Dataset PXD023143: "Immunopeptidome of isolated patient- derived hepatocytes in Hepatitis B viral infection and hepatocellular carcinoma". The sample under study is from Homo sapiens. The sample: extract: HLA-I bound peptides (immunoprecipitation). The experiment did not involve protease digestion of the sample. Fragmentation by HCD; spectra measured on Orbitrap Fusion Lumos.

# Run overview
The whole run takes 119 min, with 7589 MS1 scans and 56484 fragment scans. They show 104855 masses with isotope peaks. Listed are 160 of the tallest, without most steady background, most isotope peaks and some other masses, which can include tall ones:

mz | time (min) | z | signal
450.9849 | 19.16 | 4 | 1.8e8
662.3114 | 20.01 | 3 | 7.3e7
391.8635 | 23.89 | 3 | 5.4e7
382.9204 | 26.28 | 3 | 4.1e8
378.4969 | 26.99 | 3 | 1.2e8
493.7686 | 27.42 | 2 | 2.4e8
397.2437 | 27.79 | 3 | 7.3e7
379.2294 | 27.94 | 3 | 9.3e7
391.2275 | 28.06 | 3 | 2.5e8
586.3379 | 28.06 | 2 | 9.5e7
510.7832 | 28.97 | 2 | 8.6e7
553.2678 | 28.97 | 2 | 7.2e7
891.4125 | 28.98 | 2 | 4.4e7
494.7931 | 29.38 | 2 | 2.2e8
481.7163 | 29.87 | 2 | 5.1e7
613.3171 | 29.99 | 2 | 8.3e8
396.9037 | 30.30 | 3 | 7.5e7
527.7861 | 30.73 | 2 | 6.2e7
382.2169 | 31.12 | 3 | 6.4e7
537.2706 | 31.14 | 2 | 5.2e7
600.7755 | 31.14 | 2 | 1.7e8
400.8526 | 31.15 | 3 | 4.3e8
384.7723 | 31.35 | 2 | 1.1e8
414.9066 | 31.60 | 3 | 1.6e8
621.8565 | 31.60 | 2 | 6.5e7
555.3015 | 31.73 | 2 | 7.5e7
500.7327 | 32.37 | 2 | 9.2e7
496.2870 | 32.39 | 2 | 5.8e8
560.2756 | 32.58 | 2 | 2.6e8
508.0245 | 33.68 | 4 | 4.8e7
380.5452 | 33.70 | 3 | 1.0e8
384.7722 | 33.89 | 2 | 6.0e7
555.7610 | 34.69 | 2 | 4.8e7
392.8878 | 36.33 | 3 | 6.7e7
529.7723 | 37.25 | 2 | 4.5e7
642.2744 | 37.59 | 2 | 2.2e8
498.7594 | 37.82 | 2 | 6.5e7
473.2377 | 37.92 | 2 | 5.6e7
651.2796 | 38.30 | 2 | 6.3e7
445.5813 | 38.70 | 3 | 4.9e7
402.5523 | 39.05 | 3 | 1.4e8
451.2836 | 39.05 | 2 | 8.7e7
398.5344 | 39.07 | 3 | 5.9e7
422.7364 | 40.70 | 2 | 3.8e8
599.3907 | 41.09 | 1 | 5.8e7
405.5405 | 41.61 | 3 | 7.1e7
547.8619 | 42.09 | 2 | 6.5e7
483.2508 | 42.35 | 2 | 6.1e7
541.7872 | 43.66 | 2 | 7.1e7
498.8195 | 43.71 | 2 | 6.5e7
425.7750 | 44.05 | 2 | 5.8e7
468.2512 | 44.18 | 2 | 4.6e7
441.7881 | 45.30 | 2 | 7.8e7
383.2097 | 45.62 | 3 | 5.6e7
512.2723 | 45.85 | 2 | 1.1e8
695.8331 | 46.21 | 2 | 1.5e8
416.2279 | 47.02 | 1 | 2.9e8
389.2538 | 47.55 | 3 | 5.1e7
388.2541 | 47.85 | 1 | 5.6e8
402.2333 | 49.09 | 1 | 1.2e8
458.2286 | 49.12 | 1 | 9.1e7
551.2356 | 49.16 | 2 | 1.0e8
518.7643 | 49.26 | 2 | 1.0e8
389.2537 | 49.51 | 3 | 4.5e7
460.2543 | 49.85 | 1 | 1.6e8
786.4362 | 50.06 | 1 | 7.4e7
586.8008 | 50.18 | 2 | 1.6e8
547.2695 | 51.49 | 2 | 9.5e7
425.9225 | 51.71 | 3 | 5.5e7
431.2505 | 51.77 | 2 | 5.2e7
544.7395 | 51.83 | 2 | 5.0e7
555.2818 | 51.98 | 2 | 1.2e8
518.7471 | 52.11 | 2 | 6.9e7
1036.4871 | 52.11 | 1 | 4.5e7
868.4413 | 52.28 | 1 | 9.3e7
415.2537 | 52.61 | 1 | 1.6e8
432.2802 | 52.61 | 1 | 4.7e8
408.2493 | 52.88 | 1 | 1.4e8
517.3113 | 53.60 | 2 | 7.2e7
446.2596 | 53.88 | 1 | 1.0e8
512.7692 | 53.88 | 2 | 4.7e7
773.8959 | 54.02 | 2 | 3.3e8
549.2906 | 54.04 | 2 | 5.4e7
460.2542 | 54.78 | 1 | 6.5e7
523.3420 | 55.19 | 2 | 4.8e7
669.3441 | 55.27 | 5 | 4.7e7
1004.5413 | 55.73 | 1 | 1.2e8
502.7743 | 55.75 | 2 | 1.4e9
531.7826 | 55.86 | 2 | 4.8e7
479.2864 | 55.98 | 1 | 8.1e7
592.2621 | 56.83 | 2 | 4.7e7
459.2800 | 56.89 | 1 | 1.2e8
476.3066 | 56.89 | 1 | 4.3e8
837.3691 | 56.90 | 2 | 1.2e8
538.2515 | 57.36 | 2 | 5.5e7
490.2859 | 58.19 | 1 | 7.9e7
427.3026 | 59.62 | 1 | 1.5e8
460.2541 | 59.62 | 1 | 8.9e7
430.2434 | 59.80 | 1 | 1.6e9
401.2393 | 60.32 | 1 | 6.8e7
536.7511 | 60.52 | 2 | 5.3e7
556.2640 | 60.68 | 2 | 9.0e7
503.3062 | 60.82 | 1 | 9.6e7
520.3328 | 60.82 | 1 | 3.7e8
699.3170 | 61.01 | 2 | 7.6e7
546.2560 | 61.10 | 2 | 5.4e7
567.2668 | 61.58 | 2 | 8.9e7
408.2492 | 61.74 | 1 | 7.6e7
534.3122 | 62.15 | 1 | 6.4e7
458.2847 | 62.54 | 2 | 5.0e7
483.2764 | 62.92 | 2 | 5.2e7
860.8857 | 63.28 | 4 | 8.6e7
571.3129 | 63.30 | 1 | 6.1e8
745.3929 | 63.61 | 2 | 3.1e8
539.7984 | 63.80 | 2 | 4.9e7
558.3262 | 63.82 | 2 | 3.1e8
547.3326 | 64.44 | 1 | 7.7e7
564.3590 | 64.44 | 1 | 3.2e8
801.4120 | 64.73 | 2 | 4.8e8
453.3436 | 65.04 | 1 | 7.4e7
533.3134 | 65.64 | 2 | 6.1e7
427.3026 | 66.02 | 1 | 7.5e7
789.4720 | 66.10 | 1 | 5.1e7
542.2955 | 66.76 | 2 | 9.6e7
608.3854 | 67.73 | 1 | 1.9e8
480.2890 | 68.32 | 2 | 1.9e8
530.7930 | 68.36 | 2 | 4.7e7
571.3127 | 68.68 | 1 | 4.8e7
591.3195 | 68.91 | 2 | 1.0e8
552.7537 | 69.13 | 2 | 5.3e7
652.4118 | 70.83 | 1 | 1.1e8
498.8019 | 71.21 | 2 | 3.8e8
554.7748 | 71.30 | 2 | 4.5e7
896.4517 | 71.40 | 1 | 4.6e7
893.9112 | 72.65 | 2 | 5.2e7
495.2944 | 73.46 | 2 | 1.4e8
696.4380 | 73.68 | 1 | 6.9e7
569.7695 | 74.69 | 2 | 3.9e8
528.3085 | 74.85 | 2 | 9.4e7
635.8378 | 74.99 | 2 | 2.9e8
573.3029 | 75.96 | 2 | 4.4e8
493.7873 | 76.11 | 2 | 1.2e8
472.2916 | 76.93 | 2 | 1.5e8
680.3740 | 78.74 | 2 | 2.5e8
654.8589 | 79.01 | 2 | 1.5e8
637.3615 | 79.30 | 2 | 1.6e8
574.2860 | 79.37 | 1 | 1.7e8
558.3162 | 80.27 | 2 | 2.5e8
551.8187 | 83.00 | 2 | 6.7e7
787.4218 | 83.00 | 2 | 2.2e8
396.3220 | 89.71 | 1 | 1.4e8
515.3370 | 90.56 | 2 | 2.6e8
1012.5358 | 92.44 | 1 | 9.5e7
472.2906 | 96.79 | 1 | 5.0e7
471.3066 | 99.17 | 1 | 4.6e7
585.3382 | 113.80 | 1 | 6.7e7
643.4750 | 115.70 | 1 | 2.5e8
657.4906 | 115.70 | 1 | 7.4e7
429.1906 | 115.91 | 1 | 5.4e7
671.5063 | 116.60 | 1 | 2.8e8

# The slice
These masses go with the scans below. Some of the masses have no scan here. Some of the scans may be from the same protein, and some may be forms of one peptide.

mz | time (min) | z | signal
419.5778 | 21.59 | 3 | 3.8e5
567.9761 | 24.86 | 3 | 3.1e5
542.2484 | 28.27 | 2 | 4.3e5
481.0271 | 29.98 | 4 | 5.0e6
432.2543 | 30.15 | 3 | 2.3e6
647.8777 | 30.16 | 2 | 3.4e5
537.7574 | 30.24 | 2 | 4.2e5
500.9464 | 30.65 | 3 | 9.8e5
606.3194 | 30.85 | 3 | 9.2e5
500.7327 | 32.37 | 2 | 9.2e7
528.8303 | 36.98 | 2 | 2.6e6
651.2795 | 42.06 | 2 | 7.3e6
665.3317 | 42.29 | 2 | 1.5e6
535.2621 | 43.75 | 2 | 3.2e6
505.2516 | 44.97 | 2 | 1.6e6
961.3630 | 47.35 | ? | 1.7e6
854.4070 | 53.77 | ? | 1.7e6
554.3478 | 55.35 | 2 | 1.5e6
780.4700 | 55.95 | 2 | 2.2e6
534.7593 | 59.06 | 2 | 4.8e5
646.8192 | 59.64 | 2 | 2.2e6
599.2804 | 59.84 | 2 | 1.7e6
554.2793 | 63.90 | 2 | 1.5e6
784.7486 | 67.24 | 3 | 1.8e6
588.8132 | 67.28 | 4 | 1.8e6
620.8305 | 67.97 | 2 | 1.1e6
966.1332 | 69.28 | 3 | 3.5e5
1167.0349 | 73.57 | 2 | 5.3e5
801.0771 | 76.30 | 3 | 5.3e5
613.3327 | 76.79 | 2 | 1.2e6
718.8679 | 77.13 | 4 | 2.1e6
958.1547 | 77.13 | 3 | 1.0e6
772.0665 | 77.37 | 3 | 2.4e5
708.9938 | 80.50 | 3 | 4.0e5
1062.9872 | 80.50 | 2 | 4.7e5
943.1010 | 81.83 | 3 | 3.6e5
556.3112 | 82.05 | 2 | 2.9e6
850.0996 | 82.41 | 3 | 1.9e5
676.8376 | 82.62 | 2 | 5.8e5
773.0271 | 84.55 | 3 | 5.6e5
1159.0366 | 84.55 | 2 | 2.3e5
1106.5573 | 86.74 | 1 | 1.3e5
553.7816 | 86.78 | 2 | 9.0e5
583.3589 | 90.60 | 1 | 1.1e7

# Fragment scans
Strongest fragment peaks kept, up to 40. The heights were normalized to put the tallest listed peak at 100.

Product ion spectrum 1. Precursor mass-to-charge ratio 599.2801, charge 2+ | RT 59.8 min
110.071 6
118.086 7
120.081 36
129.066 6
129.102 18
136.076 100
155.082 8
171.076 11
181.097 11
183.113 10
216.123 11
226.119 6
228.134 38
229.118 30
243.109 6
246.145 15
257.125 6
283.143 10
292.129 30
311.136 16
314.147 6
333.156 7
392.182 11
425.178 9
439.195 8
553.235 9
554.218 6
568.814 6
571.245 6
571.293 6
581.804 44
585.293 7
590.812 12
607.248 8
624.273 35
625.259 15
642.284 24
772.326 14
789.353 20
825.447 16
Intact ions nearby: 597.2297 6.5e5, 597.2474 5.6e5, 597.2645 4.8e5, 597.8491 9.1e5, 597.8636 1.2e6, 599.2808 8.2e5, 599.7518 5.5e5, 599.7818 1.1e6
Explained peaks: 136.076 = imm(Y), 228.134 = y2-H2O, 120.081 = imm(F), 624.273 = b6-H2O, 229.118 = y2-NH3, 292.129 = int(YQ), 642.284 = b6, 789.353 = b7, 311.136 = b3-H2O, 246.145 = y2, 625.259 = b6-NH3, 772.326 = b7-NH3, 392.182 = y3-NH3, 553.235 = b5-H2O, 439.195 = b4-H2O, 118.086 = y1, 333.156 = int(NAF), 243.109 = int(QN), 554.218 = b5-NH3, 571.245 = b5, 314.147 = int(QNA), 257.125 = int(QQ)
Leading candidate: EAQQNAFYQV
Assignment confidence: 99%
Protein: Immunoglobulin G-binding protein A (spa, P38507, Staphylococcus aureus), a common contaminant

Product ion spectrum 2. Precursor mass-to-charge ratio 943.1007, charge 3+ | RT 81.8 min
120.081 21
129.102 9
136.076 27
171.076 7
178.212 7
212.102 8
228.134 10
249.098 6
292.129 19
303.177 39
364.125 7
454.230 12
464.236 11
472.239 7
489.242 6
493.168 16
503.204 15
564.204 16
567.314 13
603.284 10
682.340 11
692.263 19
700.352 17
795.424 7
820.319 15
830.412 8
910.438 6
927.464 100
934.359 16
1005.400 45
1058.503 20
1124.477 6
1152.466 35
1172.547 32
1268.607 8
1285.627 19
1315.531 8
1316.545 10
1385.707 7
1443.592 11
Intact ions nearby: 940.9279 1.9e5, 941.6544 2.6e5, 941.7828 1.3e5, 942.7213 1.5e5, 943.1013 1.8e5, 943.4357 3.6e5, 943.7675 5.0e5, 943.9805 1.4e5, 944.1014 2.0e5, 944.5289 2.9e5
Explained peaks: 927.464 = y8, 1005.400 = b9, 303.177 = y2, 1152.466 = b10, 1172.547 = y10, 136.076 = imm(Y), 120.081 = imm(F), 1058.503 = y9, 292.129 = int(YQ), 1285.627 = y11, 692.263 = b6, 934.359 = b8, 493.168 = b4, 564.204 = b5, 820.319 = b7, 503.204 = b9²⁺, 1443.592 = b12, 464.236 = y8²⁺, 228.134 = int(QV), 1316.545 = b11+i, 603.284 = y5, 212.102 = int(PN), 1268.607 = y11-NH3, 1315.531 = b11, 830.412 = y7, 364.125 = b3, 1124.477 = a10, 249.098 = b2, 489.242 = y4, 910.438 = y8-NH3
Leading candidate: [Gln->pyro-Glu]-QHDEAQQNAFYQVLNMPNLNADQR
Assignment confidence: 99%
Protein: Immunoglobulin G-binding protein A (spa, P38507, Staphylococcus aureus), a common contaminant

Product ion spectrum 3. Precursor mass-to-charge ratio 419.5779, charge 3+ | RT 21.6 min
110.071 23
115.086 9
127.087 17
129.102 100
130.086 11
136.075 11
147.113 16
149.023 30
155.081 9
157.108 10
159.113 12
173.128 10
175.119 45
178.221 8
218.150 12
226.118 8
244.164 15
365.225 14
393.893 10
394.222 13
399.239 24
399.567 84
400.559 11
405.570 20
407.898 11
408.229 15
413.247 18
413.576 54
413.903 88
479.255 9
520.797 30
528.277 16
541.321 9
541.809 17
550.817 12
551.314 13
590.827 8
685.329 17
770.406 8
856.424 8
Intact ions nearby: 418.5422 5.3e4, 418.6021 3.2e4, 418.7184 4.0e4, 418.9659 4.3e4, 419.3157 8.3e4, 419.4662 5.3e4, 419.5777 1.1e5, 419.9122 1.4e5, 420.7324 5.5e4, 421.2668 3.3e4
Explained peaks: 413.903 = p-NH3³⁺, 413.576 = p-H2O³⁺, 175.119 = y1, 399.239 = b3, 127.087 = b2-NH3²⁺, 541.809 = b8²⁺, 528.277 = b4, 244.164 = y3²⁺, 365.225 = y5²⁺, 551.314 = y8²⁺+i, 550.817 = y8²⁺, 157.108 = y1-H2O, 770.406 = b6
Leading candidate: RLEELERRR
Assignment confidence: 99%
Protein: Mitogen-activated protein kinase kinase kinase kinase 4 (MAP4K4, O95819)

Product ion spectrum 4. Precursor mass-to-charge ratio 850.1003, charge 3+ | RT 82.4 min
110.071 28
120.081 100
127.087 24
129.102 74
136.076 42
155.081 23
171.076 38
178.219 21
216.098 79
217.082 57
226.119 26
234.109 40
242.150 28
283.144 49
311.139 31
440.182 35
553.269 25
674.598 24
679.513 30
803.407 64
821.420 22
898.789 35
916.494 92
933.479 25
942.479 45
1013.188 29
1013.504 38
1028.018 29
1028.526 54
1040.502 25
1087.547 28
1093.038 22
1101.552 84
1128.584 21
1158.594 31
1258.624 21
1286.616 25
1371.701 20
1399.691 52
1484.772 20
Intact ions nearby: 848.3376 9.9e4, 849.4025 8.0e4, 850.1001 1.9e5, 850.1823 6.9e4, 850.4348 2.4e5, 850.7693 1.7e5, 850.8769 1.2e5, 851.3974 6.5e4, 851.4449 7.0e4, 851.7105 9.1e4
Explained peaks: 120.081 = imm(F), 916.494 = b7, 1101.552 = b18²⁺, 216.098 = y2-H2O, 803.407 = b6, 217.082 = y2-NH3, 1028.526 = b17²⁺+i, 283.144 = a2, 942.479 = b15²⁺, 136.076 = imm(Y), 234.109 = y2, 440.182 = b3, 311.139 = b2, 1028.018 = b17²⁺, 242.150 = int(IQ), 110.071 = imm(H), 933.479 = b15-H2O²⁺, 553.269 = b4, 1093.038 = b18-NH3²⁺, 821.420 = y7
Leading candidate: FYEILHLPNLTEEQRNGFIQS
Assignment confidence: 99%
Protein: Immunoglobulin G-binding protein A (spa, P38507, Staphylococcus aureus), a common contaminant

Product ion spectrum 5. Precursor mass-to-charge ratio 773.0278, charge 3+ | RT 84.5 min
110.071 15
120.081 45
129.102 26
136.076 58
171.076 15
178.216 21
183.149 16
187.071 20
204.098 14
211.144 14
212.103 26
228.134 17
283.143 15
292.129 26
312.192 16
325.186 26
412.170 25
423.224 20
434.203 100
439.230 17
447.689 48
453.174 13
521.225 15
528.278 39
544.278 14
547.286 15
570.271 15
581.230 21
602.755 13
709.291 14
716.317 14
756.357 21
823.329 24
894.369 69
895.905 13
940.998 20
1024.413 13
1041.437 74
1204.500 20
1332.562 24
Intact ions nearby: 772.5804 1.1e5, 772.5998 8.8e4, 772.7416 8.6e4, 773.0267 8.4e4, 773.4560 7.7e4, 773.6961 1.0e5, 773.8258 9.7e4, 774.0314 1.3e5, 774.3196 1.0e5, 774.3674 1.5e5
Explained peaks: 1041.437 = b9, 894.369 = b8, 136.076 = imm(Y), 447.689 = b8²⁺, 120.081 = imm(F), 528.278 = y5, 292.129 = int(YQ), 212.103 = int(PN), 325.186 = int(PNL), 412.170 = b7²⁺, 823.329 = b7, 1332.562 = b11, 581.230 = b5, 1204.500 = b10, 187.071 = y2-NH3, 228.134 = int(QV), 439.230 = int(PNLN), 110.071 = imm(H), 521.225 = b9²⁺, 709.291 = b6, 716.317 = b12²⁺, 204.098 = y2, 602.755 = b10²⁺, 453.174 = b4, 1024.413 = b9-NH3
Leading candidate: HDEAQQNAFYQVLNMPNLNA
Assignment confidence: 99%
Protein: Immunoglobulin G-binding protein A (spa, P38507, Staphylococcus aureus), a common contaminant

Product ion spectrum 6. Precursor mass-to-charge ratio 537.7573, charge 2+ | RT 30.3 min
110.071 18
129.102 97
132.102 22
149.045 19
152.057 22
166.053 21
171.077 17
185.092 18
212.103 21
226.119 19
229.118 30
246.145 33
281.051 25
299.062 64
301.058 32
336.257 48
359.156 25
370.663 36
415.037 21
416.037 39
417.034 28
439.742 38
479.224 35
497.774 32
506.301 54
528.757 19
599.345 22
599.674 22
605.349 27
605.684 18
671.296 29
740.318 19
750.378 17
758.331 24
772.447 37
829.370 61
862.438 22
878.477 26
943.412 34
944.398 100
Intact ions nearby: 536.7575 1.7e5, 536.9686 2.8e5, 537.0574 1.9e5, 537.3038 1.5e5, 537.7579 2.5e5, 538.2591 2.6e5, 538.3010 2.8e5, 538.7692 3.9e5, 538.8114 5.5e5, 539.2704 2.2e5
Explained peaks: 829.370 = b8, 370.663 = b7-H2O²⁺, 943.412 = b9, 246.145 = y2, 229.118 = y2-NH3, 671.296 = b6, 359.156 = b3, 758.331 = b7, 132.102 = y1, 740.318 = b7-H2O, 528.757 = p-H2O²⁺, 226.119 = b2-H2O
Leading candidate: KDDPSQSANL
Assignment confidence: 99%
Protein: Immunoglobulin G-binding protein A (spa, P38507, Staphylococcus aureus), a common contaminant

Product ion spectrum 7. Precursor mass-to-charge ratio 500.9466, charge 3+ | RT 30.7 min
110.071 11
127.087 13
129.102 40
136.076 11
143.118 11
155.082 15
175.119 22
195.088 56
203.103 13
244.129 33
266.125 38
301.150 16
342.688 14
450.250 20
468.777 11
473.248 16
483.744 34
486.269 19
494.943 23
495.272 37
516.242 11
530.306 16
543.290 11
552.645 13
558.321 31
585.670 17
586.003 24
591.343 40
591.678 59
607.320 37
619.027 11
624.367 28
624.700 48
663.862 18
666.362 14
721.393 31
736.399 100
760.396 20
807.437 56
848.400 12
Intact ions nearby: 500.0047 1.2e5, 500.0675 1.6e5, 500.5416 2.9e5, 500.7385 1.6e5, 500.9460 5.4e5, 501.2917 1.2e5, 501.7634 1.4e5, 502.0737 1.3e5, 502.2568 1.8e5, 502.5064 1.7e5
Explained peaks: 607.320 = b11²⁺, 495.272 = p-NH3³⁺, 494.943 = p-H2O³⁺, 175.119 = y1, 760.396 = y7, 486.269 = b8²⁺, 663.862 = b12²⁺, 530.306 = y5, 543.290 = b9²⁺
Leading candidate: RVRSLETENAGLR
Assignment confidence: 90%
Protein: Prelamin-A/C (LMNA, P02545)

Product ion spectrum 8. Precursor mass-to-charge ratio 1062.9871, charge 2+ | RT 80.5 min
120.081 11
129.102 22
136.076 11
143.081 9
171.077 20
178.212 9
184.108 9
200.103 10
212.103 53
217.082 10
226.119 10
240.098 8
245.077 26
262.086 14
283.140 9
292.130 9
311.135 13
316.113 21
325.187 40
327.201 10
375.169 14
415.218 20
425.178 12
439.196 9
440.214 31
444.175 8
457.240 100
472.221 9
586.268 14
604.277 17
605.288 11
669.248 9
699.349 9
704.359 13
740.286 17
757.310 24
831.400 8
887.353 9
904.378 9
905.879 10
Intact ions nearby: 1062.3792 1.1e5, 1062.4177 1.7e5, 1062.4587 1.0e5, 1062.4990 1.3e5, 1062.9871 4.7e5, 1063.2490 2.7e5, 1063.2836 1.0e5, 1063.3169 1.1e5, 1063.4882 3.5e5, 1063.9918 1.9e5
Explained peaks: 457.240 = y4, 212.103 = int(PN), 325.187 = int(PNL), 440.214 = y4-NH3, 245.077 = b2, 757.310 = b7, 316.113 = b3, 604.277 = y5, 740.286 = b7-NH3, 262.086 = int(NM[Oxidation]), 375.169 = int(LNM[Oxidation]), 120.081 = imm(F), 136.076 = imm(Y), 200.103 = int(AQ), 327.201 = int(VLN), 217.082 = a2, 292.130 = int(YQ), 439.196 = int(FYQ), 887.353 = b8-NH3, 669.248 = b6-NH3, 472.221 = int(LNM[Oxidation]P), 904.378 = b8, 184.108 = int(PN-CO), 444.175 = b4, 831.400 = y7
Leading candidate: DEAQQNAFYQVLNM[Oxidation]PNLN
Assignment confidence: 90%
Protein: Immunoglobulin G-binding protein A (spa, P38507, Staphylococcus aureus), a common contaminant

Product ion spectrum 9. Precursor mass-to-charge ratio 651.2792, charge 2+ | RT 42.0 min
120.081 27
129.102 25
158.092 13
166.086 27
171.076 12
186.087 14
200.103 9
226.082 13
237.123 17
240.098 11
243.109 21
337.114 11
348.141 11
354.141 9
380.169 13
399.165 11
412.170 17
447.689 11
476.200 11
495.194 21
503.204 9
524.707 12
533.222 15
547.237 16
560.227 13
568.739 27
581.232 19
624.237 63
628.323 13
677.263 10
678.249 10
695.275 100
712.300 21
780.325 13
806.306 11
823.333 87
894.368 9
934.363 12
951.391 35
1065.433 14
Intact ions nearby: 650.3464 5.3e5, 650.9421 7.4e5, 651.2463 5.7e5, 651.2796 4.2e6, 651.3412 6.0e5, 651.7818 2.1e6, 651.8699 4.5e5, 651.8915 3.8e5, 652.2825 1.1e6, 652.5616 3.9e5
Explained peaks: 823.333 = b8, 951.391 = b10, 166.086 = y1, 120.081 = imm(F), 243.109 = int(AGN), 237.123 = y2, 1065.433 = b11, 240.098 = b3-H2O, 894.368 = b9
Leading candidate: DAATCFVDAGNAF
Assignment confidence: 90%
Protein: Alpha-soluble NSF attachment protein (NAPA, P54920)

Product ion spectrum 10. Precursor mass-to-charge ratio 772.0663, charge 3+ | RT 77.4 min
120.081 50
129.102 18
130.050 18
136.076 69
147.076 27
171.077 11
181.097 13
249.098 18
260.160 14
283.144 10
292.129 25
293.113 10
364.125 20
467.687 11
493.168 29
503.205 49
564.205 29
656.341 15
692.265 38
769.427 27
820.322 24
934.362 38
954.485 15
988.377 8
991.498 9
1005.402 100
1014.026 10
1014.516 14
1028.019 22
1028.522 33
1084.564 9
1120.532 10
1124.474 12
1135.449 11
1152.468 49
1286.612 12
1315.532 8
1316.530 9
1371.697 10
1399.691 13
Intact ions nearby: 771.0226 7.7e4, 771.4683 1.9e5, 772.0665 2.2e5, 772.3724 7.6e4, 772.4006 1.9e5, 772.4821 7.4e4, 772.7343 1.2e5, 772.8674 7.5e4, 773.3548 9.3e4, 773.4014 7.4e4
Explained peaks: 136.076 = imm(Y), 120.081 = imm(F), 1028.522 = b17²⁺+i, 147.076 = y1, 769.427 = b6, 1028.019 = b17²⁺, 130.050 = y1-NH3, 954.485 = b16²⁺, 656.341 = b5, 260.160 = y2, 293.113 = b2, 1120.532 = y9, 991.498 = y8, 1084.564 = b18²⁺
Leading candidate: YEILHLPNLTEEQRNGFIQ
Assignment confidence: 90%
Protein: Immunoglobulin G-binding protein A (spa, P38507, Staphylococcus aureus), a common contaminant

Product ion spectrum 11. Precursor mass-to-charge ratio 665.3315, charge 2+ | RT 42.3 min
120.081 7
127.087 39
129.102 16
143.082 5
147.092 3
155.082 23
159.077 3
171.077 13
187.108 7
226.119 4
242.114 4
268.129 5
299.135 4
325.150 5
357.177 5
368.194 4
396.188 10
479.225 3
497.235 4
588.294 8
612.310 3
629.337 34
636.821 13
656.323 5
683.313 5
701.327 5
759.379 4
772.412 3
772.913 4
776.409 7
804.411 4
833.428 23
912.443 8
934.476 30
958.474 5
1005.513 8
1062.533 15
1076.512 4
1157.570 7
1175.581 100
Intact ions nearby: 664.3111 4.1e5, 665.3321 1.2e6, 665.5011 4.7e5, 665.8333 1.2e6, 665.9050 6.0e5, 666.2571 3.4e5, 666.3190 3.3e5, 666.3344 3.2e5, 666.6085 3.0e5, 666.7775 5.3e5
Explained peaks: none made
Leading candidate: unidentified

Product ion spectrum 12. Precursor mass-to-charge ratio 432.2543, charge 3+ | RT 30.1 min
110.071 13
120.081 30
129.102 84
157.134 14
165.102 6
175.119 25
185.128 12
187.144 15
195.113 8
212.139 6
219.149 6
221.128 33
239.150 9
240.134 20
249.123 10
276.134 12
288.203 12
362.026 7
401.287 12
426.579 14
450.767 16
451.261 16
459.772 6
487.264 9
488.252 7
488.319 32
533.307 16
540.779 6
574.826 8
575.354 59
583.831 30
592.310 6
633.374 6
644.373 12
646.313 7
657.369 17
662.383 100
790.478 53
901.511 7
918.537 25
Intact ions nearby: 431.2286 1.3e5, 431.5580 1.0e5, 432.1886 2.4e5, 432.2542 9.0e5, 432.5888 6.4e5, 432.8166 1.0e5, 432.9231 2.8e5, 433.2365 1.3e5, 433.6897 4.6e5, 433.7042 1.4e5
Explained peaks: 662.383 = y6, 575.354 = y5, 790.478 = y7, 221.128 = int(TF-CO), 488.319 = y4, 583.831 = y10²⁺, 120.081 = imm(F), 175.119 = y1, 918.537 = y8, 450.767 = y8-H2O²⁺, 451.261 = y8-NH3²⁺, 533.307 = y9²⁺, 426.579 = p-NH3³⁺, 276.134 = int(FQ), 644.373 = y6-H2O, 288.203 = y2, 401.287 = y3, 249.123 = int(TF), 487.264 = b4-H2O, 574.826 = y10-H2O²⁺, 901.511 = y8-NH3, 488.252 = b4-NH3, 459.772 = y8²⁺, 633.374 = b5, 212.139 = b2-H2O
Leading candidate: KTFQKSSSLLR
Assignment confidence: 99%
Protein: Zinc finger E-box-binding homeobox 2 (ZEB2, O60315)

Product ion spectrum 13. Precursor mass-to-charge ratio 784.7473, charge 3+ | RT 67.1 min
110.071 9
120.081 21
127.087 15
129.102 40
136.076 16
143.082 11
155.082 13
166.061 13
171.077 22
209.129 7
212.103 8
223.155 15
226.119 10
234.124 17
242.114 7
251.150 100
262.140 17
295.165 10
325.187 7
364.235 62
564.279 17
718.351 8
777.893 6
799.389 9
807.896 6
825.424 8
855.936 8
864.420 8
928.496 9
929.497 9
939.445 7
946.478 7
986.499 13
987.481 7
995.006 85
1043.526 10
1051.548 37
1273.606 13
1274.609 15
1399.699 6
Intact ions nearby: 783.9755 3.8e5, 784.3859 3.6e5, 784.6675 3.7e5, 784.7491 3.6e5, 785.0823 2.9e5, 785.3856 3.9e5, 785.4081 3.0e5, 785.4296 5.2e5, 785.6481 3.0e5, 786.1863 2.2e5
Explained peaks: 251.150 = b2, 995.006 = y17²⁺, 364.235 = b3, 1051.548 = y18²⁺, 120.081 = imm(F), 262.140 = y2, 223.155 = a2, 986.499 = y17-NH3²⁺, 110.071 = imm(H), 825.424 = b14²⁺, 212.103 = int(PN), 946.478 = y16²⁺, 325.187 = int(LPN)
Leading candidate: LHLPNLTEEQRNGFIQSLKD
Assignment confidence: 90%
Protein: Immunoglobulin G-binding protein A (spa, P38507, Staphylococcus aureus), a common contaminant

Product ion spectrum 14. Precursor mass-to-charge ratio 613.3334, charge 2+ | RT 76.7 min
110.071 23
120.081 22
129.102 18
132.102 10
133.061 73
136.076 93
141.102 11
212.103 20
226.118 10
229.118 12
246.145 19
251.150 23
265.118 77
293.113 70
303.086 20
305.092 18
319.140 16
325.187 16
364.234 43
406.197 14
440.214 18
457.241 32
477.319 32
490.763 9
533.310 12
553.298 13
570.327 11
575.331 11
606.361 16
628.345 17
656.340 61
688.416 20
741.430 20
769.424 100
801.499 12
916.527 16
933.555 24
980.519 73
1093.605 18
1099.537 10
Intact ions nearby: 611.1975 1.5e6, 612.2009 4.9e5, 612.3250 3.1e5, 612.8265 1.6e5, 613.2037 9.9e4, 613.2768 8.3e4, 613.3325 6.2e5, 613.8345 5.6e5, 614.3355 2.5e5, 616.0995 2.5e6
Explained peaks: 769.424 = b6, 136.076 = imm(Y), 265.118 = a2, 980.519 = b8, 133.061 = y1, 293.113 = b2, 656.340 = b5, 364.234 = int(ILH), 457.241 = y4, 477.319 = int(ILHL), 933.555 = y8, 251.150 = int(LH), 110.071 = imm(H), 741.430 = a6, 212.103 = int(PN), 246.145 = y2, 1093.605 = b9, 440.214 = y4-NH3, 628.345 = a5, 325.187 = int(LPN), 916.527 = y8-NH3, 406.197 = b3, 553.298 = y5-NH3, 229.118 = y2-NH3, 570.327 = y5, 490.763 = b8²⁺
Leading candidate: YEILHLPNLN
Assignment confidence: 99%
Protein: Immunoglobulin G-binding protein A (spa, P38507, Staphylococcus aureus), a common contaminant

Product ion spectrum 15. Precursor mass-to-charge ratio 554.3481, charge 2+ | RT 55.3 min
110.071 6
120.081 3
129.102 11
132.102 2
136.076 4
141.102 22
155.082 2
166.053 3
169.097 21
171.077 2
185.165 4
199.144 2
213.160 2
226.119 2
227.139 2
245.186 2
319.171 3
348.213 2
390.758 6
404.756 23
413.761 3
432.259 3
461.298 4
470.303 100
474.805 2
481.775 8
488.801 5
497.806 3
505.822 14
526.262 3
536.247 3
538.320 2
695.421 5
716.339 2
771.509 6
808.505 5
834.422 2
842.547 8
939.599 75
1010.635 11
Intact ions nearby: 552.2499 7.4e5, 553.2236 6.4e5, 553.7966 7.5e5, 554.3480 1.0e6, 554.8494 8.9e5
Explained peaks: 470.303 = y8²⁺, 939.599 = y8, 141.102 = a2, 169.097 = b2, 505.822 = y9²⁺, 1010.635 = y9, 842.547 = y7, 771.509 = y6, 695.421 = int(PAIRKE), 488.801 = b9²⁺, 461.298 = y8-H2O²⁺, 432.259 = b8²⁺, 245.186 = y2, 132.102 = y1
Leading candidate: PAPAIRKEIL
Assignment confidence: 99%
Protein: Phospholipid phosphatase 3 (PLPP3, O14495)

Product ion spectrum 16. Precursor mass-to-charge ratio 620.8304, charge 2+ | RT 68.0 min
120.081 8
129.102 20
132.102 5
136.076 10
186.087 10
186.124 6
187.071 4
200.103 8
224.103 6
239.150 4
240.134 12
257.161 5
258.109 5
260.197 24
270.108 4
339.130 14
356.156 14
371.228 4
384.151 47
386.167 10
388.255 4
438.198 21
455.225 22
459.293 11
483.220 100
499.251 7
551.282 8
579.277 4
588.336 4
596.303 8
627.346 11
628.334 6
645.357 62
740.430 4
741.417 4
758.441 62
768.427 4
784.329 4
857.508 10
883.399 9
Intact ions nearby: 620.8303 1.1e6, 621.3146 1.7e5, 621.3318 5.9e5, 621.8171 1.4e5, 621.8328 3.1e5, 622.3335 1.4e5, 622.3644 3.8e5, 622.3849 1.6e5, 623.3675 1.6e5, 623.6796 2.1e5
Explained peaks: 483.220 = b5, 645.357 = y6, 758.441 = y7, 384.151 = b4, 260.197 = y2, 455.225 = a5, 356.156 = a4, 627.346 = y6-H2O, 459.293 = y4, 186.087 = int(AN), 857.508 = y8, 386.167 = int(GEAQ), 596.303 = b6, 200.103 = int(AQ), 628.334 = y6-NH3, 258.109 = int(GEA), 257.161 = int(QK), 132.102 = y1, 588.336 = y5, 741.417 = y7-NH3, 187.071 = int(GE), 270.108 = b3, 388.255 = y3, 371.228 = y3-NH3, 740.430 = y7-H2O, 579.277 = b6-NH3
Leading candidate: [Gln->pyro-Glu]-QSANVLGEAQKL
Assignment confidence: 99%
Protein: Immunoglobulin G-binding protein A (spa, P38507, Staphylococcus aureus), a common contaminant

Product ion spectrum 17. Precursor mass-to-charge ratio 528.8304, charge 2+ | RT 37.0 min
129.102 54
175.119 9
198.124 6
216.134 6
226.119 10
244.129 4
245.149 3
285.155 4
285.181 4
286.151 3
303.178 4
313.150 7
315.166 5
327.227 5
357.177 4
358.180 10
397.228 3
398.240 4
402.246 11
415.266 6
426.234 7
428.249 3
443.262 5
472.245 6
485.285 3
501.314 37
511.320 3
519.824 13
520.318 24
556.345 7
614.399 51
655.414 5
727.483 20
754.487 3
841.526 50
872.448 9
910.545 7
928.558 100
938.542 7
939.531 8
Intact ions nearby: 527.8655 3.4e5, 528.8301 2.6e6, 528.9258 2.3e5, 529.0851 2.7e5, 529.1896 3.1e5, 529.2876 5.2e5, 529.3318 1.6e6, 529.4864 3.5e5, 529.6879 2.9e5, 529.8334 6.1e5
Explained peaks: 928.558 = y8, 614.399 = y5, 841.526 = y7, 501.314 = y4, 520.318 = p-NH3²⁺, 727.483 = y6, 519.824 = p-H2O²⁺, 402.246 = y3, 175.119 = y1, 426.234 = b4-NH3, 910.545 = y8-H2O, 313.150 = b3-NH3, 556.345 = b5, 415.266 = a4, 216.134 = b2, 198.124 = b2-H2O, 443.262 = b4, 655.414 = b6, 315.166 = int(SNL), 303.178 = y2, 754.487 = b7, 428.249 = int(SNLI), 286.151 = y2-NH3
Leading candidate: KSNLIVVQR
Assignment confidence: 99%
Protein: Tyrosine-protein kinase JAK3 (JAK3, P52333)

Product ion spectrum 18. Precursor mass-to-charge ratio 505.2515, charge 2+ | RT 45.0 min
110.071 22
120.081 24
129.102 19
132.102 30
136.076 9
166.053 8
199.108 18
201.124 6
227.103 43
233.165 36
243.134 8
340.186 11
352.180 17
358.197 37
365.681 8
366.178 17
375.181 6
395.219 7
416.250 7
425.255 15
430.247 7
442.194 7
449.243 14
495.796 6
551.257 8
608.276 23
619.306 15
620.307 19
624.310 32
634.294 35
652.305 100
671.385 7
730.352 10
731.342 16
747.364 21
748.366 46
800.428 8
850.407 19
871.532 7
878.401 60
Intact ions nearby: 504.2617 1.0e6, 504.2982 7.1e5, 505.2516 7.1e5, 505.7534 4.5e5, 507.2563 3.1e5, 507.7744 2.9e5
Explained peaks: none made
Leading candidate: unassigned

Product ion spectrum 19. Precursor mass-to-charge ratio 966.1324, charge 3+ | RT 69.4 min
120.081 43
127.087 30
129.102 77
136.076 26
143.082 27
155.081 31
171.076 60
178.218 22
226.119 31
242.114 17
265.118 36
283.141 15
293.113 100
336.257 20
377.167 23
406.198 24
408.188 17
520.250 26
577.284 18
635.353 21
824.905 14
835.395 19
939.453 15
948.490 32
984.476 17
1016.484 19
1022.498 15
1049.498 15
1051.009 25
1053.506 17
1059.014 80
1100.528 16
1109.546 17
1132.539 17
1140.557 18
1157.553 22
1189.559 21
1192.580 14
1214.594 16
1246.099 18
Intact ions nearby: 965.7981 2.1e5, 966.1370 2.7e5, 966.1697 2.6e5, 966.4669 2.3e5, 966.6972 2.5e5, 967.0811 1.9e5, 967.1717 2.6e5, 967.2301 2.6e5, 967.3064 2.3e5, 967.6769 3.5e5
Explained peaks: 293.113 = b2, 1059.014 = y18²⁺, 120.081 = imm(F), 265.118 = a2, 136.076 = imm(Y), 406.198 = b3, 377.167 = y3, 1157.553 = y20-CH4SO²⁺, 1189.559 = y20²⁺, 1246.099 = y21²⁺, 577.284 = y5, 1132.539 = y19²⁺
Leading candidate: YEILNM[Oxidation]PNLNEEQRNGFIQSLKDD
Assignment confidence: 90%
Protein: Immunoglobulin G-binding protein A (spa, P38507, Staphylococcus aureus), a common contaminant

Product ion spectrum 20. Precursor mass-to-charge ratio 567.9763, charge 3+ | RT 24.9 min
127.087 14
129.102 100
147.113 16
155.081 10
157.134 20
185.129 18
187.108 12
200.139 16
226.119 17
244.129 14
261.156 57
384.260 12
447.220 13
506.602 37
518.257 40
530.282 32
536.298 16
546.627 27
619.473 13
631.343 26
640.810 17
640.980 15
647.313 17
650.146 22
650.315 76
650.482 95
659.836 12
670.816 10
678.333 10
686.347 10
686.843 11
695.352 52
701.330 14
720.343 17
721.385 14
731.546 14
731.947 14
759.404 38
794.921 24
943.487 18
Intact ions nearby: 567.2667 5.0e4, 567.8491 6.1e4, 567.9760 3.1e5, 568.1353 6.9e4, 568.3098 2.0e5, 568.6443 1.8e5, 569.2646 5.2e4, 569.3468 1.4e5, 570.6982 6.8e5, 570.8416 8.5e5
Explained peaks: 129.102 = y1-H2O, 261.156 = y2, 695.352 = y14²⁺, 518.257 = y5, 759.404 = y15²⁺, 506.602 = y15³⁺, 530.282 = y16³⁺, 631.343 = y6, 794.921 = y16²⁺, 157.134 = a2, 943.487 = b10, 185.129 = b2, 147.113 = y1, 200.139 = int(AK), 536.298 = b11²⁺, 721.385 = b15²⁺, 244.129 = y2-NH3, 447.220 = y4, 659.836 = y13²⁺, 384.260 = b4, 686.843 = y14-NH3²⁺, 686.347 = y14-H2O²⁺
Leading candidate: IAKANGTTADKIAADNK
Assignment confidence: 99%
Protein: Immunoglobulin G-binding protein A (spa, P38507, Staphylococcus aureus), a common contaminant

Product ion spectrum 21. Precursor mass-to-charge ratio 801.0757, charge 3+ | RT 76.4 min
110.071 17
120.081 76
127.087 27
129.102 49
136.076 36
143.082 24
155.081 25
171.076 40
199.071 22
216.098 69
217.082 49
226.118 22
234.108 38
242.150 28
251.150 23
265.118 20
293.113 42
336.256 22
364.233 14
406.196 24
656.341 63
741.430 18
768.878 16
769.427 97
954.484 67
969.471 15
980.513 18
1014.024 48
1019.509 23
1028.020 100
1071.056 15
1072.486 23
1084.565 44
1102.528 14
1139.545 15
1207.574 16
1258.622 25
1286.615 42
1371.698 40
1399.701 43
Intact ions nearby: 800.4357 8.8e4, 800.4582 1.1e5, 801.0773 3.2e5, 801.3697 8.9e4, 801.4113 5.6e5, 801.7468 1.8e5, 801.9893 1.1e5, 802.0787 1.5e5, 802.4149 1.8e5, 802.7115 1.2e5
Relative to scan 10, this peptide measures about 87.03 Da heavier. The peaks in common include scan 10's b2, b5, b6, b16²⁺, b17²⁺ and b18²⁺. Shifted by that mass: that scan's y1 to 234.108 (y2 here), y9 to 1207.574 (y10 here).
Explained peaks: 1028.020 = b17²⁺, 769.427 = b6, 120.081 = imm(F), 216.098 = y2-H2O, 954.484 = b16²⁺, 656.341 = b5, 217.082 = y2-NH3, 1084.565 = b18²⁺, 293.113 = b2, 234.108 = y2, 136.076 = imm(Y), 242.150 = int(IQ), 406.196 = b3, 1019.509 = b17-NH3²⁺, 251.150 = int(LH), 265.118 = a2, 980.513 = b8, 741.430 = a6, 110.071 = imm(H), 1207.574 = y10, 364.233 = int(ILH)
Leading candidate: YEILHLPNLTEEQRNGFIQS
Assignment confidence: 90%
Protein: Immunoglobulin G-binding protein A (spa, P38507, Staphylococcus aureus), a common contaminant

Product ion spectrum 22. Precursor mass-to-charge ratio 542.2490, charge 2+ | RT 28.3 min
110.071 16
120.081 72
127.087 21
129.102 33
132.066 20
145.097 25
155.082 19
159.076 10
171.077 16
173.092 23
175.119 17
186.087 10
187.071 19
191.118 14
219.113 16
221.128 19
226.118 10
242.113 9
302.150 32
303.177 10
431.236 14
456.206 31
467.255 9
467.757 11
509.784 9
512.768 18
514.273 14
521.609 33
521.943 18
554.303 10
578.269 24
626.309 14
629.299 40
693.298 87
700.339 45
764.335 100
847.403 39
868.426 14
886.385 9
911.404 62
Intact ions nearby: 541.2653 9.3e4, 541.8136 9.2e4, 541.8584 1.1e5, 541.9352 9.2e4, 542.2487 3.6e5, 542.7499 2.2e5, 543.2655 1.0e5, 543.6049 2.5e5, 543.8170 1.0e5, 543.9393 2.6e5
Explained peaks: 764.335 = y6, 693.298 = y5, 120.081 = imm(F), 911.404 = y7, 700.339 = y6-CH4SO, 629.299 = y5-CH4SO, 847.403 = y7-CH4SO, 302.150 = b3-H2O, 456.206 = y7²⁺, 145.097 = a2, 578.269 = y4, 173.092 = b2, 187.071 = int(AD), 155.082 = b2-H2O, 175.119 = y1, 219.113 = int(FA), 431.236 = y3, 191.118 = int(FA-CO), 514.273 = y4-CH4SO, 303.177 = y2, 159.076 = int(AD-CO)
Leading candidate: ATFADM[Oxidation]QQR
Assignment confidence: 99%
Protein: Zinc finger E-box-binding homeobox 2 (ZEB2, O60315)

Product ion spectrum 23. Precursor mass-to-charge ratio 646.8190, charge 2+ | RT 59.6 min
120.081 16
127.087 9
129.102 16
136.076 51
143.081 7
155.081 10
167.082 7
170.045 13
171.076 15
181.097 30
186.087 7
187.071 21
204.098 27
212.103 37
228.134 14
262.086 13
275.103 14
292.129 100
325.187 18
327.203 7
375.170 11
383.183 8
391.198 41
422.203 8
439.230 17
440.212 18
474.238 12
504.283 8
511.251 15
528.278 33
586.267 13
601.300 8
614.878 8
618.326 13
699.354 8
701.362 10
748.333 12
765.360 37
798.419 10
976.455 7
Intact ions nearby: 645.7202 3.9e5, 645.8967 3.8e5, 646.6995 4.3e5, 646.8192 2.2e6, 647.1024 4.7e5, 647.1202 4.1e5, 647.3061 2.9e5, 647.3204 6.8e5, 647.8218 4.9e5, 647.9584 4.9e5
Explained peaks: 292.129 = b2, 136.076 = imm(Y), 391.198 = b3, 765.360 = b6, 212.103 = int(PN), 528.278 = y5, 204.098 = y2, 187.071 = y2-NH3, 325.187 = int(PNL), 439.230 = int(PNLN), 511.251 = y5-NH3, 228.134 = int(QV), 275.103 = b2-NH3, 262.086 = int(NM[Oxidation]), 618.326 = b5, 748.333 = b6-NH3, 474.238 = int(VLNM[Oxidation]), 375.170 = int(LNM[Oxidation]), 798.419 = b7-CH4SO, 701.362 = b6-CH4SO, 601.300 = b5-NH3, 504.283 = b4, 327.203 = int(VLN), 186.087 = y2-H2O, 976.455 = b8
Leading candidate: YQVLNM[Oxidation]PNLNA
Assignment confidence: 99%
Protein: Immunoglobulin G-binding protein A (spa, P38507, Staphylococcus aureus), a common contaminant

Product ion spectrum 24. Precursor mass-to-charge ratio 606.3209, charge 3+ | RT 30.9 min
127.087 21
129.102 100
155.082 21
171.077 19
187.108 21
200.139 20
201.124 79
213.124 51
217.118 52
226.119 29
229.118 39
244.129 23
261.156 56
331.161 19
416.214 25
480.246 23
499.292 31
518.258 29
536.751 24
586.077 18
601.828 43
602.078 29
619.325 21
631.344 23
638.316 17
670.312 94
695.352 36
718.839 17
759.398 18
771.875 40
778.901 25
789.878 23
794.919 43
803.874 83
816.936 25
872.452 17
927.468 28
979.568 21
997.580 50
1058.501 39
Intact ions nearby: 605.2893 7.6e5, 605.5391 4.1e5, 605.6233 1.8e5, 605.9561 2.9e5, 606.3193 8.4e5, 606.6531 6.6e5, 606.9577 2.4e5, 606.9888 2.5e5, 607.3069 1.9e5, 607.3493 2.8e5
Against scan 20, the neutral mass is about 115.03 Da heavier. Recurring here: scan 20's y2, y5, y6, y14²⁺, y15²⁺ and y16²⁺. Moved by the same mass, divided by the ion's charge: scan 20's b4 to 499.292 (b5 here), b15²⁺ to 778.901 (b16²⁺ here).
Explained peaks: 129.102 = y1-H2O, 201.124 = a2, 261.156 = y2, 794.919 = y16²⁺, 229.118 = b2, 695.352 = y14²⁺, 499.292 = b5, 518.258 = y5, 778.901 = b16²⁺, 416.214 = int(TADK), 631.344 = y6, 244.129 = y2-NH3, 331.161 = int(GTTA), 759.398 = y15²⁺, 872.452 = b9
Leading candidate: DIAKANGTTADKIAADNK
Assignment confidence: 99%
Protein: Immunoglobulin G-binding protein A (spa, P38507, Staphylococcus aureus), a common contaminant

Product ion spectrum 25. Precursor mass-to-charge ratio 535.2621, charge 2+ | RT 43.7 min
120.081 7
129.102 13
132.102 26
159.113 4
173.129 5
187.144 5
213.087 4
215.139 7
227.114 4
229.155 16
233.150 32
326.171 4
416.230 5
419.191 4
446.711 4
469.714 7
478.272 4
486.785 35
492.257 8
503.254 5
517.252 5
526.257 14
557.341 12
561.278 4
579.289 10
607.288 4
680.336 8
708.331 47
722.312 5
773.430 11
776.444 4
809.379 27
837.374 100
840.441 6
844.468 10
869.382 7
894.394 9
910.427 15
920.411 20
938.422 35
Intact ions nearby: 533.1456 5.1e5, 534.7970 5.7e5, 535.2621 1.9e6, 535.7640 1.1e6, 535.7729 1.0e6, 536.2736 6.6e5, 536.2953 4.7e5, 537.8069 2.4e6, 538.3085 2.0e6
Explained peaks: 837.374 = b7, 708.331 = b6, 938.422 = b8, 233.150 = y2, 809.379 = a7, 132.102 = y1, 920.411 = b8-H2O, 910.427 = a8, 526.257 = p-H2O²⁺, 579.289 = b5, 680.336 = a6, 492.257 = b4, 469.714 = b8²⁺, 120.081 = imm(F), 215.139 = y2-H2O, 227.114 = b2-NH3, 561.278 = b5-H2O, 419.191 = b7²⁺
Leading candidate: SRFTSEETL
Assignment confidence: 99%
Protein: CYFIP-related Rac1 interactor A (CYRIA, Q9H0Q0)

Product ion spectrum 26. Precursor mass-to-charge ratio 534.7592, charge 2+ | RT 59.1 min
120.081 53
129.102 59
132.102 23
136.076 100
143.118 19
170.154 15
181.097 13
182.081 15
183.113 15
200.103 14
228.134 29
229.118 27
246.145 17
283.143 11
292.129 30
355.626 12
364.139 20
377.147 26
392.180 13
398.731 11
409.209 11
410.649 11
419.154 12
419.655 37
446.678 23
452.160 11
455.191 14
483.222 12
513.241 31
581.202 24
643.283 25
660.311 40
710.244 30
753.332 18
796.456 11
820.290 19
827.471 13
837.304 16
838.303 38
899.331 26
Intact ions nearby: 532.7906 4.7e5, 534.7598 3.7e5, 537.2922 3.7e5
Compared with scan 1, the neutral mass is about 129.04 Da lighter. Recurring here: scan 1's y2. Moved by the same mass: scan 1's b6 to 513.241 (b5 here), b7 to 660.311 (b6 here).
Explained peaks: 136.076 = imm(Y), 120.081 = imm(F), 660.311 = b6, 513.241 = b5, 228.134 = y2-H2O, 229.118 = y2-NH3, 643.283 = b6-NH3, 246.145 = y2, 200.103 = b2, 392.180 = y3-NH3, 409.209 = y3
Leading candidate: AQQNAFYQV
Assignment confidence: 99%
Protein: Immunoglobulin G-binding protein A (spa, P38507, Staphylococcus aureus), a common contaminant

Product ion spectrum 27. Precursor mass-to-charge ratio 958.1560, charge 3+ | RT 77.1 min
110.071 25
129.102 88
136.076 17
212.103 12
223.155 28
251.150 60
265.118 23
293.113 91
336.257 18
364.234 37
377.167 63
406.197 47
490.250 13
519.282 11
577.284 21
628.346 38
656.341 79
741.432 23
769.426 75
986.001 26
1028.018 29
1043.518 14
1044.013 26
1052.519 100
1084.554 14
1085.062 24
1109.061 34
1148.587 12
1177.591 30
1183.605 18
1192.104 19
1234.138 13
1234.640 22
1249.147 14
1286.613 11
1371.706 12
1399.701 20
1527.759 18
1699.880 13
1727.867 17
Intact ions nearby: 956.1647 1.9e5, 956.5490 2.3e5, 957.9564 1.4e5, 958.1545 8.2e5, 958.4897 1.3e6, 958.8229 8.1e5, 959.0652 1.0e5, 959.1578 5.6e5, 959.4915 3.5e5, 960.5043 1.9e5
Against scan 21, this peptide measures about 471.24 Da heavier. Shared peaks include that scan's b2, b3, b5, b6, b17²⁺ and b18²⁺.
Explained peaks: 1052.519 = y18²⁺, 293.113 = b2, 656.341 = b5, 769.426 = b6, 377.167 = y3, 251.150 = int(LH), 406.197 = b3, 628.346 = a5, 364.234 = int(ILH), 1109.061 = y19²⁺, 1177.591 = y20²⁺, 1028.018 = b17²⁺, 223.155 = int(LH-CO), 1044.013 = y18-NH3²⁺, 110.071 = imm(H), 1085.062 = b18²⁺+i, 741.432 = a6, 265.118 = a2, 1234.640 = y21²⁺+i, 577.284 = y5, 1192.104 = b20²⁺, 136.076 = imm(Y), 1043.518 = y18-H2O²⁺, 1084.554 = b18²⁺, 490.250 = y4, 1234.138 = y21²⁺, 1148.587 = b19²⁺, 212.103 = int(PN), 519.282 = b4
Leading candidate: YEILHLPNLTEEQRNGFIQSLKDD
Assignment confidence: 90%
Protein: Immunoglobulin G-binding protein A (spa, P38507, Staphylococcus aureus), a common contaminant

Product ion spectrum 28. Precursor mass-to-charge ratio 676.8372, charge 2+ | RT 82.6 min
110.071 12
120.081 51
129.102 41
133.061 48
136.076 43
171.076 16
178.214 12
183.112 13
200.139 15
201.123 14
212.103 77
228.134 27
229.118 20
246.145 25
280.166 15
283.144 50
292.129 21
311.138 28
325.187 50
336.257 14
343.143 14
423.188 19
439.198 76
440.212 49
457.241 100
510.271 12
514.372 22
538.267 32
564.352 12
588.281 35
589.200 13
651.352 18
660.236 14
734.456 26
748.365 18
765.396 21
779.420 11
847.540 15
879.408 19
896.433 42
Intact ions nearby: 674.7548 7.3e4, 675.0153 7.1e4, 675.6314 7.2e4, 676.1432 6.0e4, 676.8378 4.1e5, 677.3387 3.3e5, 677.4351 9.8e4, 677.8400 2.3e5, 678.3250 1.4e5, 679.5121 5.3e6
Explained peaks: 457.241 = y4, 212.103 = int(PN), 439.198 = b3, 120.081 = imm(F), 283.144 = a2, 325.187 = int(PNL), 440.212 = y4-NH3, 133.061 = y1, 136.076 = imm(Y), 896.433 = b7, 588.281 = y5, 538.267 = b4, 311.138 = b2, 228.134 = y2-H2O, 246.145 = y2, 765.396 = b6, 292.129 = int(YQ), 229.118 = y2-NH3, 879.408 = b7-NH3, 651.352 = b5, 748.365 = b6-NH3, 343.143 = int(NMP), 510.271 = a4
Leading candidate: FYQVLNMPNLN
Assignment confidence: 99%
Protein: Immunoglobulin G-binding protein A (spa, P38507, Staphylococcus aureus), a common contaminant

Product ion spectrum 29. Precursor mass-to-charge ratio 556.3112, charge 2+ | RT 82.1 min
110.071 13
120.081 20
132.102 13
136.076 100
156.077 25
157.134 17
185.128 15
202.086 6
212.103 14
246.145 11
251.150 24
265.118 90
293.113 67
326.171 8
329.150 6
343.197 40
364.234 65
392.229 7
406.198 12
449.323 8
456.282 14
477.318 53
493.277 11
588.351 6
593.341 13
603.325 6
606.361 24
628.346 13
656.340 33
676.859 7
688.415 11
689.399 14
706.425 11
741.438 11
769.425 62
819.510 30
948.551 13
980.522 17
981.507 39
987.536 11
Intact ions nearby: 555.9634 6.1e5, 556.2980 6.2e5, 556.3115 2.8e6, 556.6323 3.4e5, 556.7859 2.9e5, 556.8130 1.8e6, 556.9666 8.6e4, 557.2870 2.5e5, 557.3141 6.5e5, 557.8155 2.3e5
Against scan 14, this peptide measures about 114.04 Da lighter. The peaks in common include that scan's b2, b3, b5, b6 and b8. Moved by the same mass: scan 14's y2 to 132.102 (y1 here), y4 to 343.197 (y3 here), y5 to 456.282 (y4 here), y8 to 819.510 (y7 here).
Explained peaks: 136.076 = imm(Y), 265.118 = a2, 293.113 = b2, 364.234 = int(ILH), 769.425 = b6, 477.318 = int(ILHL), 343.197 = y3, 656.340 = b5, 819.510 = y7, 251.150 = int(LH), 980.522 = b8, 456.282 = y4, 689.399 = y6-NH3, 212.103 = int(PN), 132.102 = y1, 110.071 = imm(H), 628.346 = a5, 948.551 = y8, 593.341 = y5, 406.198 = b3, 493.277 = int(EILH), 706.425 = y6, 246.145 = y2, 326.171 = y3-NH3
Leading candidate: YEILHLPNL
Assignment confidence: 99%
Protein: Immunoglobulin G-binding protein A (spa, P38507, Staphylococcus aureus), a common contaminant

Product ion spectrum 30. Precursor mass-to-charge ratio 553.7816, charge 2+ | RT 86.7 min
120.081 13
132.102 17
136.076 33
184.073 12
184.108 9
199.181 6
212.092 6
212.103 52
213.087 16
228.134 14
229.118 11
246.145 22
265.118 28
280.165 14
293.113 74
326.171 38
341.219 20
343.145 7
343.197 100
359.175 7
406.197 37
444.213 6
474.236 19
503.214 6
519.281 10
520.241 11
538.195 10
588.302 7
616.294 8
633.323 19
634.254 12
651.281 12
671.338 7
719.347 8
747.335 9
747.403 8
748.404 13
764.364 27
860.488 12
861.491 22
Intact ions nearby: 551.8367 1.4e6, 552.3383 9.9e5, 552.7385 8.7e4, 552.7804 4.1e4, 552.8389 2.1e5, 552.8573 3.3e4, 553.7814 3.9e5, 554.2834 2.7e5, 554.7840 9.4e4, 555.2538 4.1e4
Explained peaks: 343.197 = y3, 293.113 = b2, 212.103 = int(PN), 326.171 = y3-NH3, 406.197 = b3, 136.076 = imm(Y), 265.118 = a2, 764.364 = b6, 246.145 = y2, 341.219 = int(ILN), 474.236 = y4, 633.323 = b5, 132.102 = y1, 228.134 = y2-H2O, 229.118 = y2-NH3, 519.281 = b4, 747.335 = b6-NH3, 184.108 = int(PN-CO), 616.294 = b5-NH3, 359.175 = int(LNM), 343.145 = int(NMP)
Leading candidate: YEILNMPNL
Assignment confidence: 99%
Protein: Immunoglobulin G-binding protein A (spa, P38507, Staphylococcus aureus), a common contaminant

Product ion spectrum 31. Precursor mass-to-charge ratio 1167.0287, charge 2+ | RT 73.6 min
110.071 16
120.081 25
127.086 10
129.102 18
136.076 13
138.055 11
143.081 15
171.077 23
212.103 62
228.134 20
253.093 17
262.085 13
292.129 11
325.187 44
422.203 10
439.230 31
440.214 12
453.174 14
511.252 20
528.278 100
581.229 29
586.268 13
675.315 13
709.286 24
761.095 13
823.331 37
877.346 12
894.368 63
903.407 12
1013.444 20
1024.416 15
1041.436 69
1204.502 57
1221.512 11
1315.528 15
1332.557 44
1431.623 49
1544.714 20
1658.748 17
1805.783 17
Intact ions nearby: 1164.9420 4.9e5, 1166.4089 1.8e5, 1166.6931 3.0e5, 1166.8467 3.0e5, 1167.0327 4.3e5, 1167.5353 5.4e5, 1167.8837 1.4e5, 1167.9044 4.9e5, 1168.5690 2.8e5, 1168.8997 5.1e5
Compared with scan 5, the neutral mass is about 15.98 Da heavier. Recurring here: that scan's b5, b6, b7, b8, b9, b10, b11 and y5.
Explained peaks: 528.278 = y5, 1041.436 = b9, 894.368 = b8, 212.103 = int(PN), 1204.502 = b10, 1431.623 = b12, 1332.557 = b11, 325.187 = int(PNL), 823.331 = b7, 439.230 = int(PNLN), 581.229 = b5, 120.081 = imm(F), 709.286 = b6, 511.252 = y5-NH3, 228.134 = int(QV), 1013.444 = a9, 1544.714 = b13, 253.093 = b2, 1658.748 = b14, 1805.783 = b15, 110.071 = imm(H), 1024.416 = b9-NH3, 1315.528 = b11-NH3, 453.174 = b4, 262.085 = int(NM[Oxidation]), 136.076 = imm(Y), 675.315 = y6, 877.346 = b8-NH3, 903.407 = b15²⁺, 292.129 = int(YQ)
Leading candidate: HDEAQQNAFYQVLNM[Oxidation]PNLNA
Assignment confidence: 90%
Protein: Immunoglobulin G-binding protein A (spa, P38507, Staphylococcus aureus), a common contaminant

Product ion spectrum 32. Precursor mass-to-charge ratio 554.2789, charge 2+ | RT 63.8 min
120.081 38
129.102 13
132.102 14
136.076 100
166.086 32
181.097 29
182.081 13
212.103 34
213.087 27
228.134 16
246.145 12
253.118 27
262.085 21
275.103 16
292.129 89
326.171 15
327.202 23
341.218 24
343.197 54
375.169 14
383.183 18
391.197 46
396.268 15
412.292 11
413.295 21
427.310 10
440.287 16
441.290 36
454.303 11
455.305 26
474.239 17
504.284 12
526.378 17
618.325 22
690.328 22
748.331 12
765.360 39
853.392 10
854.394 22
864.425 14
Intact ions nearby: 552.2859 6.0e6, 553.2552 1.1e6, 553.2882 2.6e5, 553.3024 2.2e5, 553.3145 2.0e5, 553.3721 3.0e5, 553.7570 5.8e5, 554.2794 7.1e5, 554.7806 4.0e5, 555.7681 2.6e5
Against scan 23, this peptide measures about 185.08 Da lighter. The peaks in common include scan 23's b2, b3, b4, b5 and b6. Shifted by that mass: scan 23's y5 to 343.197 (y3 here).
Explained peaks: 136.076 = imm(Y), 292.129 = b2, 343.197 = y3, 391.197 = b3, 765.360 = b6, 212.103 = int(PN), 341.218 = int(QVL), 327.202 = int(VLN), 618.325 = b5, 262.085 = int(NM[Oxidation]), 474.239 = int(VLNM[Oxidation]), 228.134 = y2-H2O, 275.103 = b2-NH3, 326.171 = y3-NH3, 375.169 = int(LNM[Oxidation]), 132.102 = y1, 748.331 = b6-NH3, 246.145 = y2, 504.284 = b4
Leading candidate: YQVLNM[Oxidation]PNL
Assignment confidence: 99%
Protein: Immunoglobulin G-binding protein A (spa, P38507, Staphylococcus aureus), a common contaminant

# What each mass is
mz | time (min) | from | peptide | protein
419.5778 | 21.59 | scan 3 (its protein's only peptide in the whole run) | RLEELERRR | MAP4K4 (rests on one peptide)
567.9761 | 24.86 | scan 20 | IAKANGTTADKIAADNK | spa of Staphylococcus aureus, a contaminant
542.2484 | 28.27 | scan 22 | ATFADM[Oxidation]QQR | ZEB2
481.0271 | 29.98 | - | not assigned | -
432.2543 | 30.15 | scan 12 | KTFQKSSSLLR | ZEB2
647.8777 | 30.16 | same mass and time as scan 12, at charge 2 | KTFQKSSSLLR | ZEB2
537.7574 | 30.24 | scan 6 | KDDPSQSANL | spa of Staphylococcus aureus, a contaminant
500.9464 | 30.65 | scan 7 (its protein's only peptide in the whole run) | RVRSLETENAGLR | LMNA (rests on one peptide)
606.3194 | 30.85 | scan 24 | DIAKANGTTADKIAADNK | spa of Staphylococcus aureus, a contaminant
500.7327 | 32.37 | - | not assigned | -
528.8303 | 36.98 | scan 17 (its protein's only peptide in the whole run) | KSNLIVVQR | JAK3 (rests on one peptide)
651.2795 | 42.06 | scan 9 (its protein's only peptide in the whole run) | DAATCFVDAGNAF | NAPA (rests on one peptide)
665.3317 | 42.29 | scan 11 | not assigned | -
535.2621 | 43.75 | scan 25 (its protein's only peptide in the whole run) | SRFTSEETL | CYRIA (rests on one peptide)
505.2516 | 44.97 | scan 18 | not assigned | -
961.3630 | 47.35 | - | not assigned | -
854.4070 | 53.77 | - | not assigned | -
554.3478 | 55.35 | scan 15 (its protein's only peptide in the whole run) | PAPAIRKEIL | PLPP3 (rests on one peptide)
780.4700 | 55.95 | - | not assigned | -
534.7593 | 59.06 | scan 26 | AQQNAFYQV | spa of Staphylococcus aureus, a contaminant
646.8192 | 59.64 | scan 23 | YQVLNM[Oxidation]PNLNA | spa of Staphylococcus aureus, a contaminant
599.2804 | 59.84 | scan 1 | EAQQNAFYQV | spa of Staphylococcus aureus, a contaminant
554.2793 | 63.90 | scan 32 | YQVLNM[Oxidation]PNL | spa of Staphylococcus aureus, a contaminant
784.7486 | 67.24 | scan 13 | LHLPNLTEEQRNGFIQSLKD | spa of Staphylococcus aureus, a contaminant
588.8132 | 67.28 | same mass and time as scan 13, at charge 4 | LHLPNLTEEQRNGFIQSLKD | spa of Staphylococcus aureus, a contaminant
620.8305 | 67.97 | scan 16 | [Gln->pyro-Glu]-QSANVLGEAQKL | spa of Staphylococcus aureus, a contaminant
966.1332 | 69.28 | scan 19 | YEILNM[Oxidation]PNLNEEQRNGFIQSLKDD | spa of Staphylococcus aureus, a contaminant
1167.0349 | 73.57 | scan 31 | HDEAQQNAFYQVLNM[Oxidation]PNLNA | spa of Staphylococcus aureus, a contaminant
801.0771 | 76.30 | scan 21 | YEILHLPNLTEEQRNGFIQS | spa of Staphylococcus aureus, a contaminant
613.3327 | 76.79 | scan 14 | YEILHLPNLN | spa of Staphylococcus aureus, a contaminant
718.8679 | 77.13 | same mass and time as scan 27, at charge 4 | YEILHLPNLTEEQRNGFIQSLKDD | spa of Staphylococcus aureus, a contaminant
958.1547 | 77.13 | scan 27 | YEILHLPNLTEEQRNGFIQSLKDD | spa of Staphylococcus aureus, a contaminant
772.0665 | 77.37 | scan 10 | YEILHLPNLTEEQRNGFIQ | spa of Staphylococcus aureus, a contaminant
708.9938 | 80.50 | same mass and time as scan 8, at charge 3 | DEAQQNAFYQVLNM[Oxidation]PNLN | spa of Staphylococcus aureus, a contaminant
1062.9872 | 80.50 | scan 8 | DEAQQNAFYQVLNM[Oxidation]PNLN | spa of Staphylococcus aureus, a contaminant
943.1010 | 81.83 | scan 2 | [Gln->pyro-Glu]-QHDEAQQNAFYQVLNMPNLNADQR | spa of Staphylococcus aureus, a contaminant
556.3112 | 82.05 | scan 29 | YEILHLPNL | spa of Staphylococcus aureus, a contaminant
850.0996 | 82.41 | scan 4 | FYEILHLPNLTEEQRNGFIQS | spa of Staphylococcus aureus, a contaminant
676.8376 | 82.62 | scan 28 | FYQVLNMPNLN | spa of Staphylococcus aureus, a contaminant
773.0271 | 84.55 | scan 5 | HDEAQQNAFYQVLNMPNLNA | spa of Staphylococcus aureus, a contaminant
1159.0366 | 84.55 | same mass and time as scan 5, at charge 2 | HDEAQQNAFYQVLNMPNLNA | spa of Staphylococcus aureus, a contaminant
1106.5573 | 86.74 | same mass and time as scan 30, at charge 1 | YEILNMPNL | spa of Staphylococcus aureus, a contaminant
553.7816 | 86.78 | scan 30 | YEILNMPNL | spa of Staphylococcus aureus, a contaminant
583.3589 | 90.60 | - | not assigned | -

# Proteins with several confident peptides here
- Scans 1, 2, 4, 5, 6, 8, 10, 13, 14, 16, 19, 20, 21, 23, 24, 26, 27, 28, 29, 30, 31 and 32: 21 peptides of Immunoglobulin G-binding protein A (spa, P38507, Staphylococcus aureus), a common contaminant. These scans cover residues 38-61, 74-85, 109-132, 188-197, 225-234, 282-306 and 425-442 of its 508 residues.
- Scans 12 and 22: 2 peptides of Zinc finger E-box-binding homeobox 2 (ZEB2, O60315). These scans cover residues 944-952 and 1006-1016 of its 1214 residues.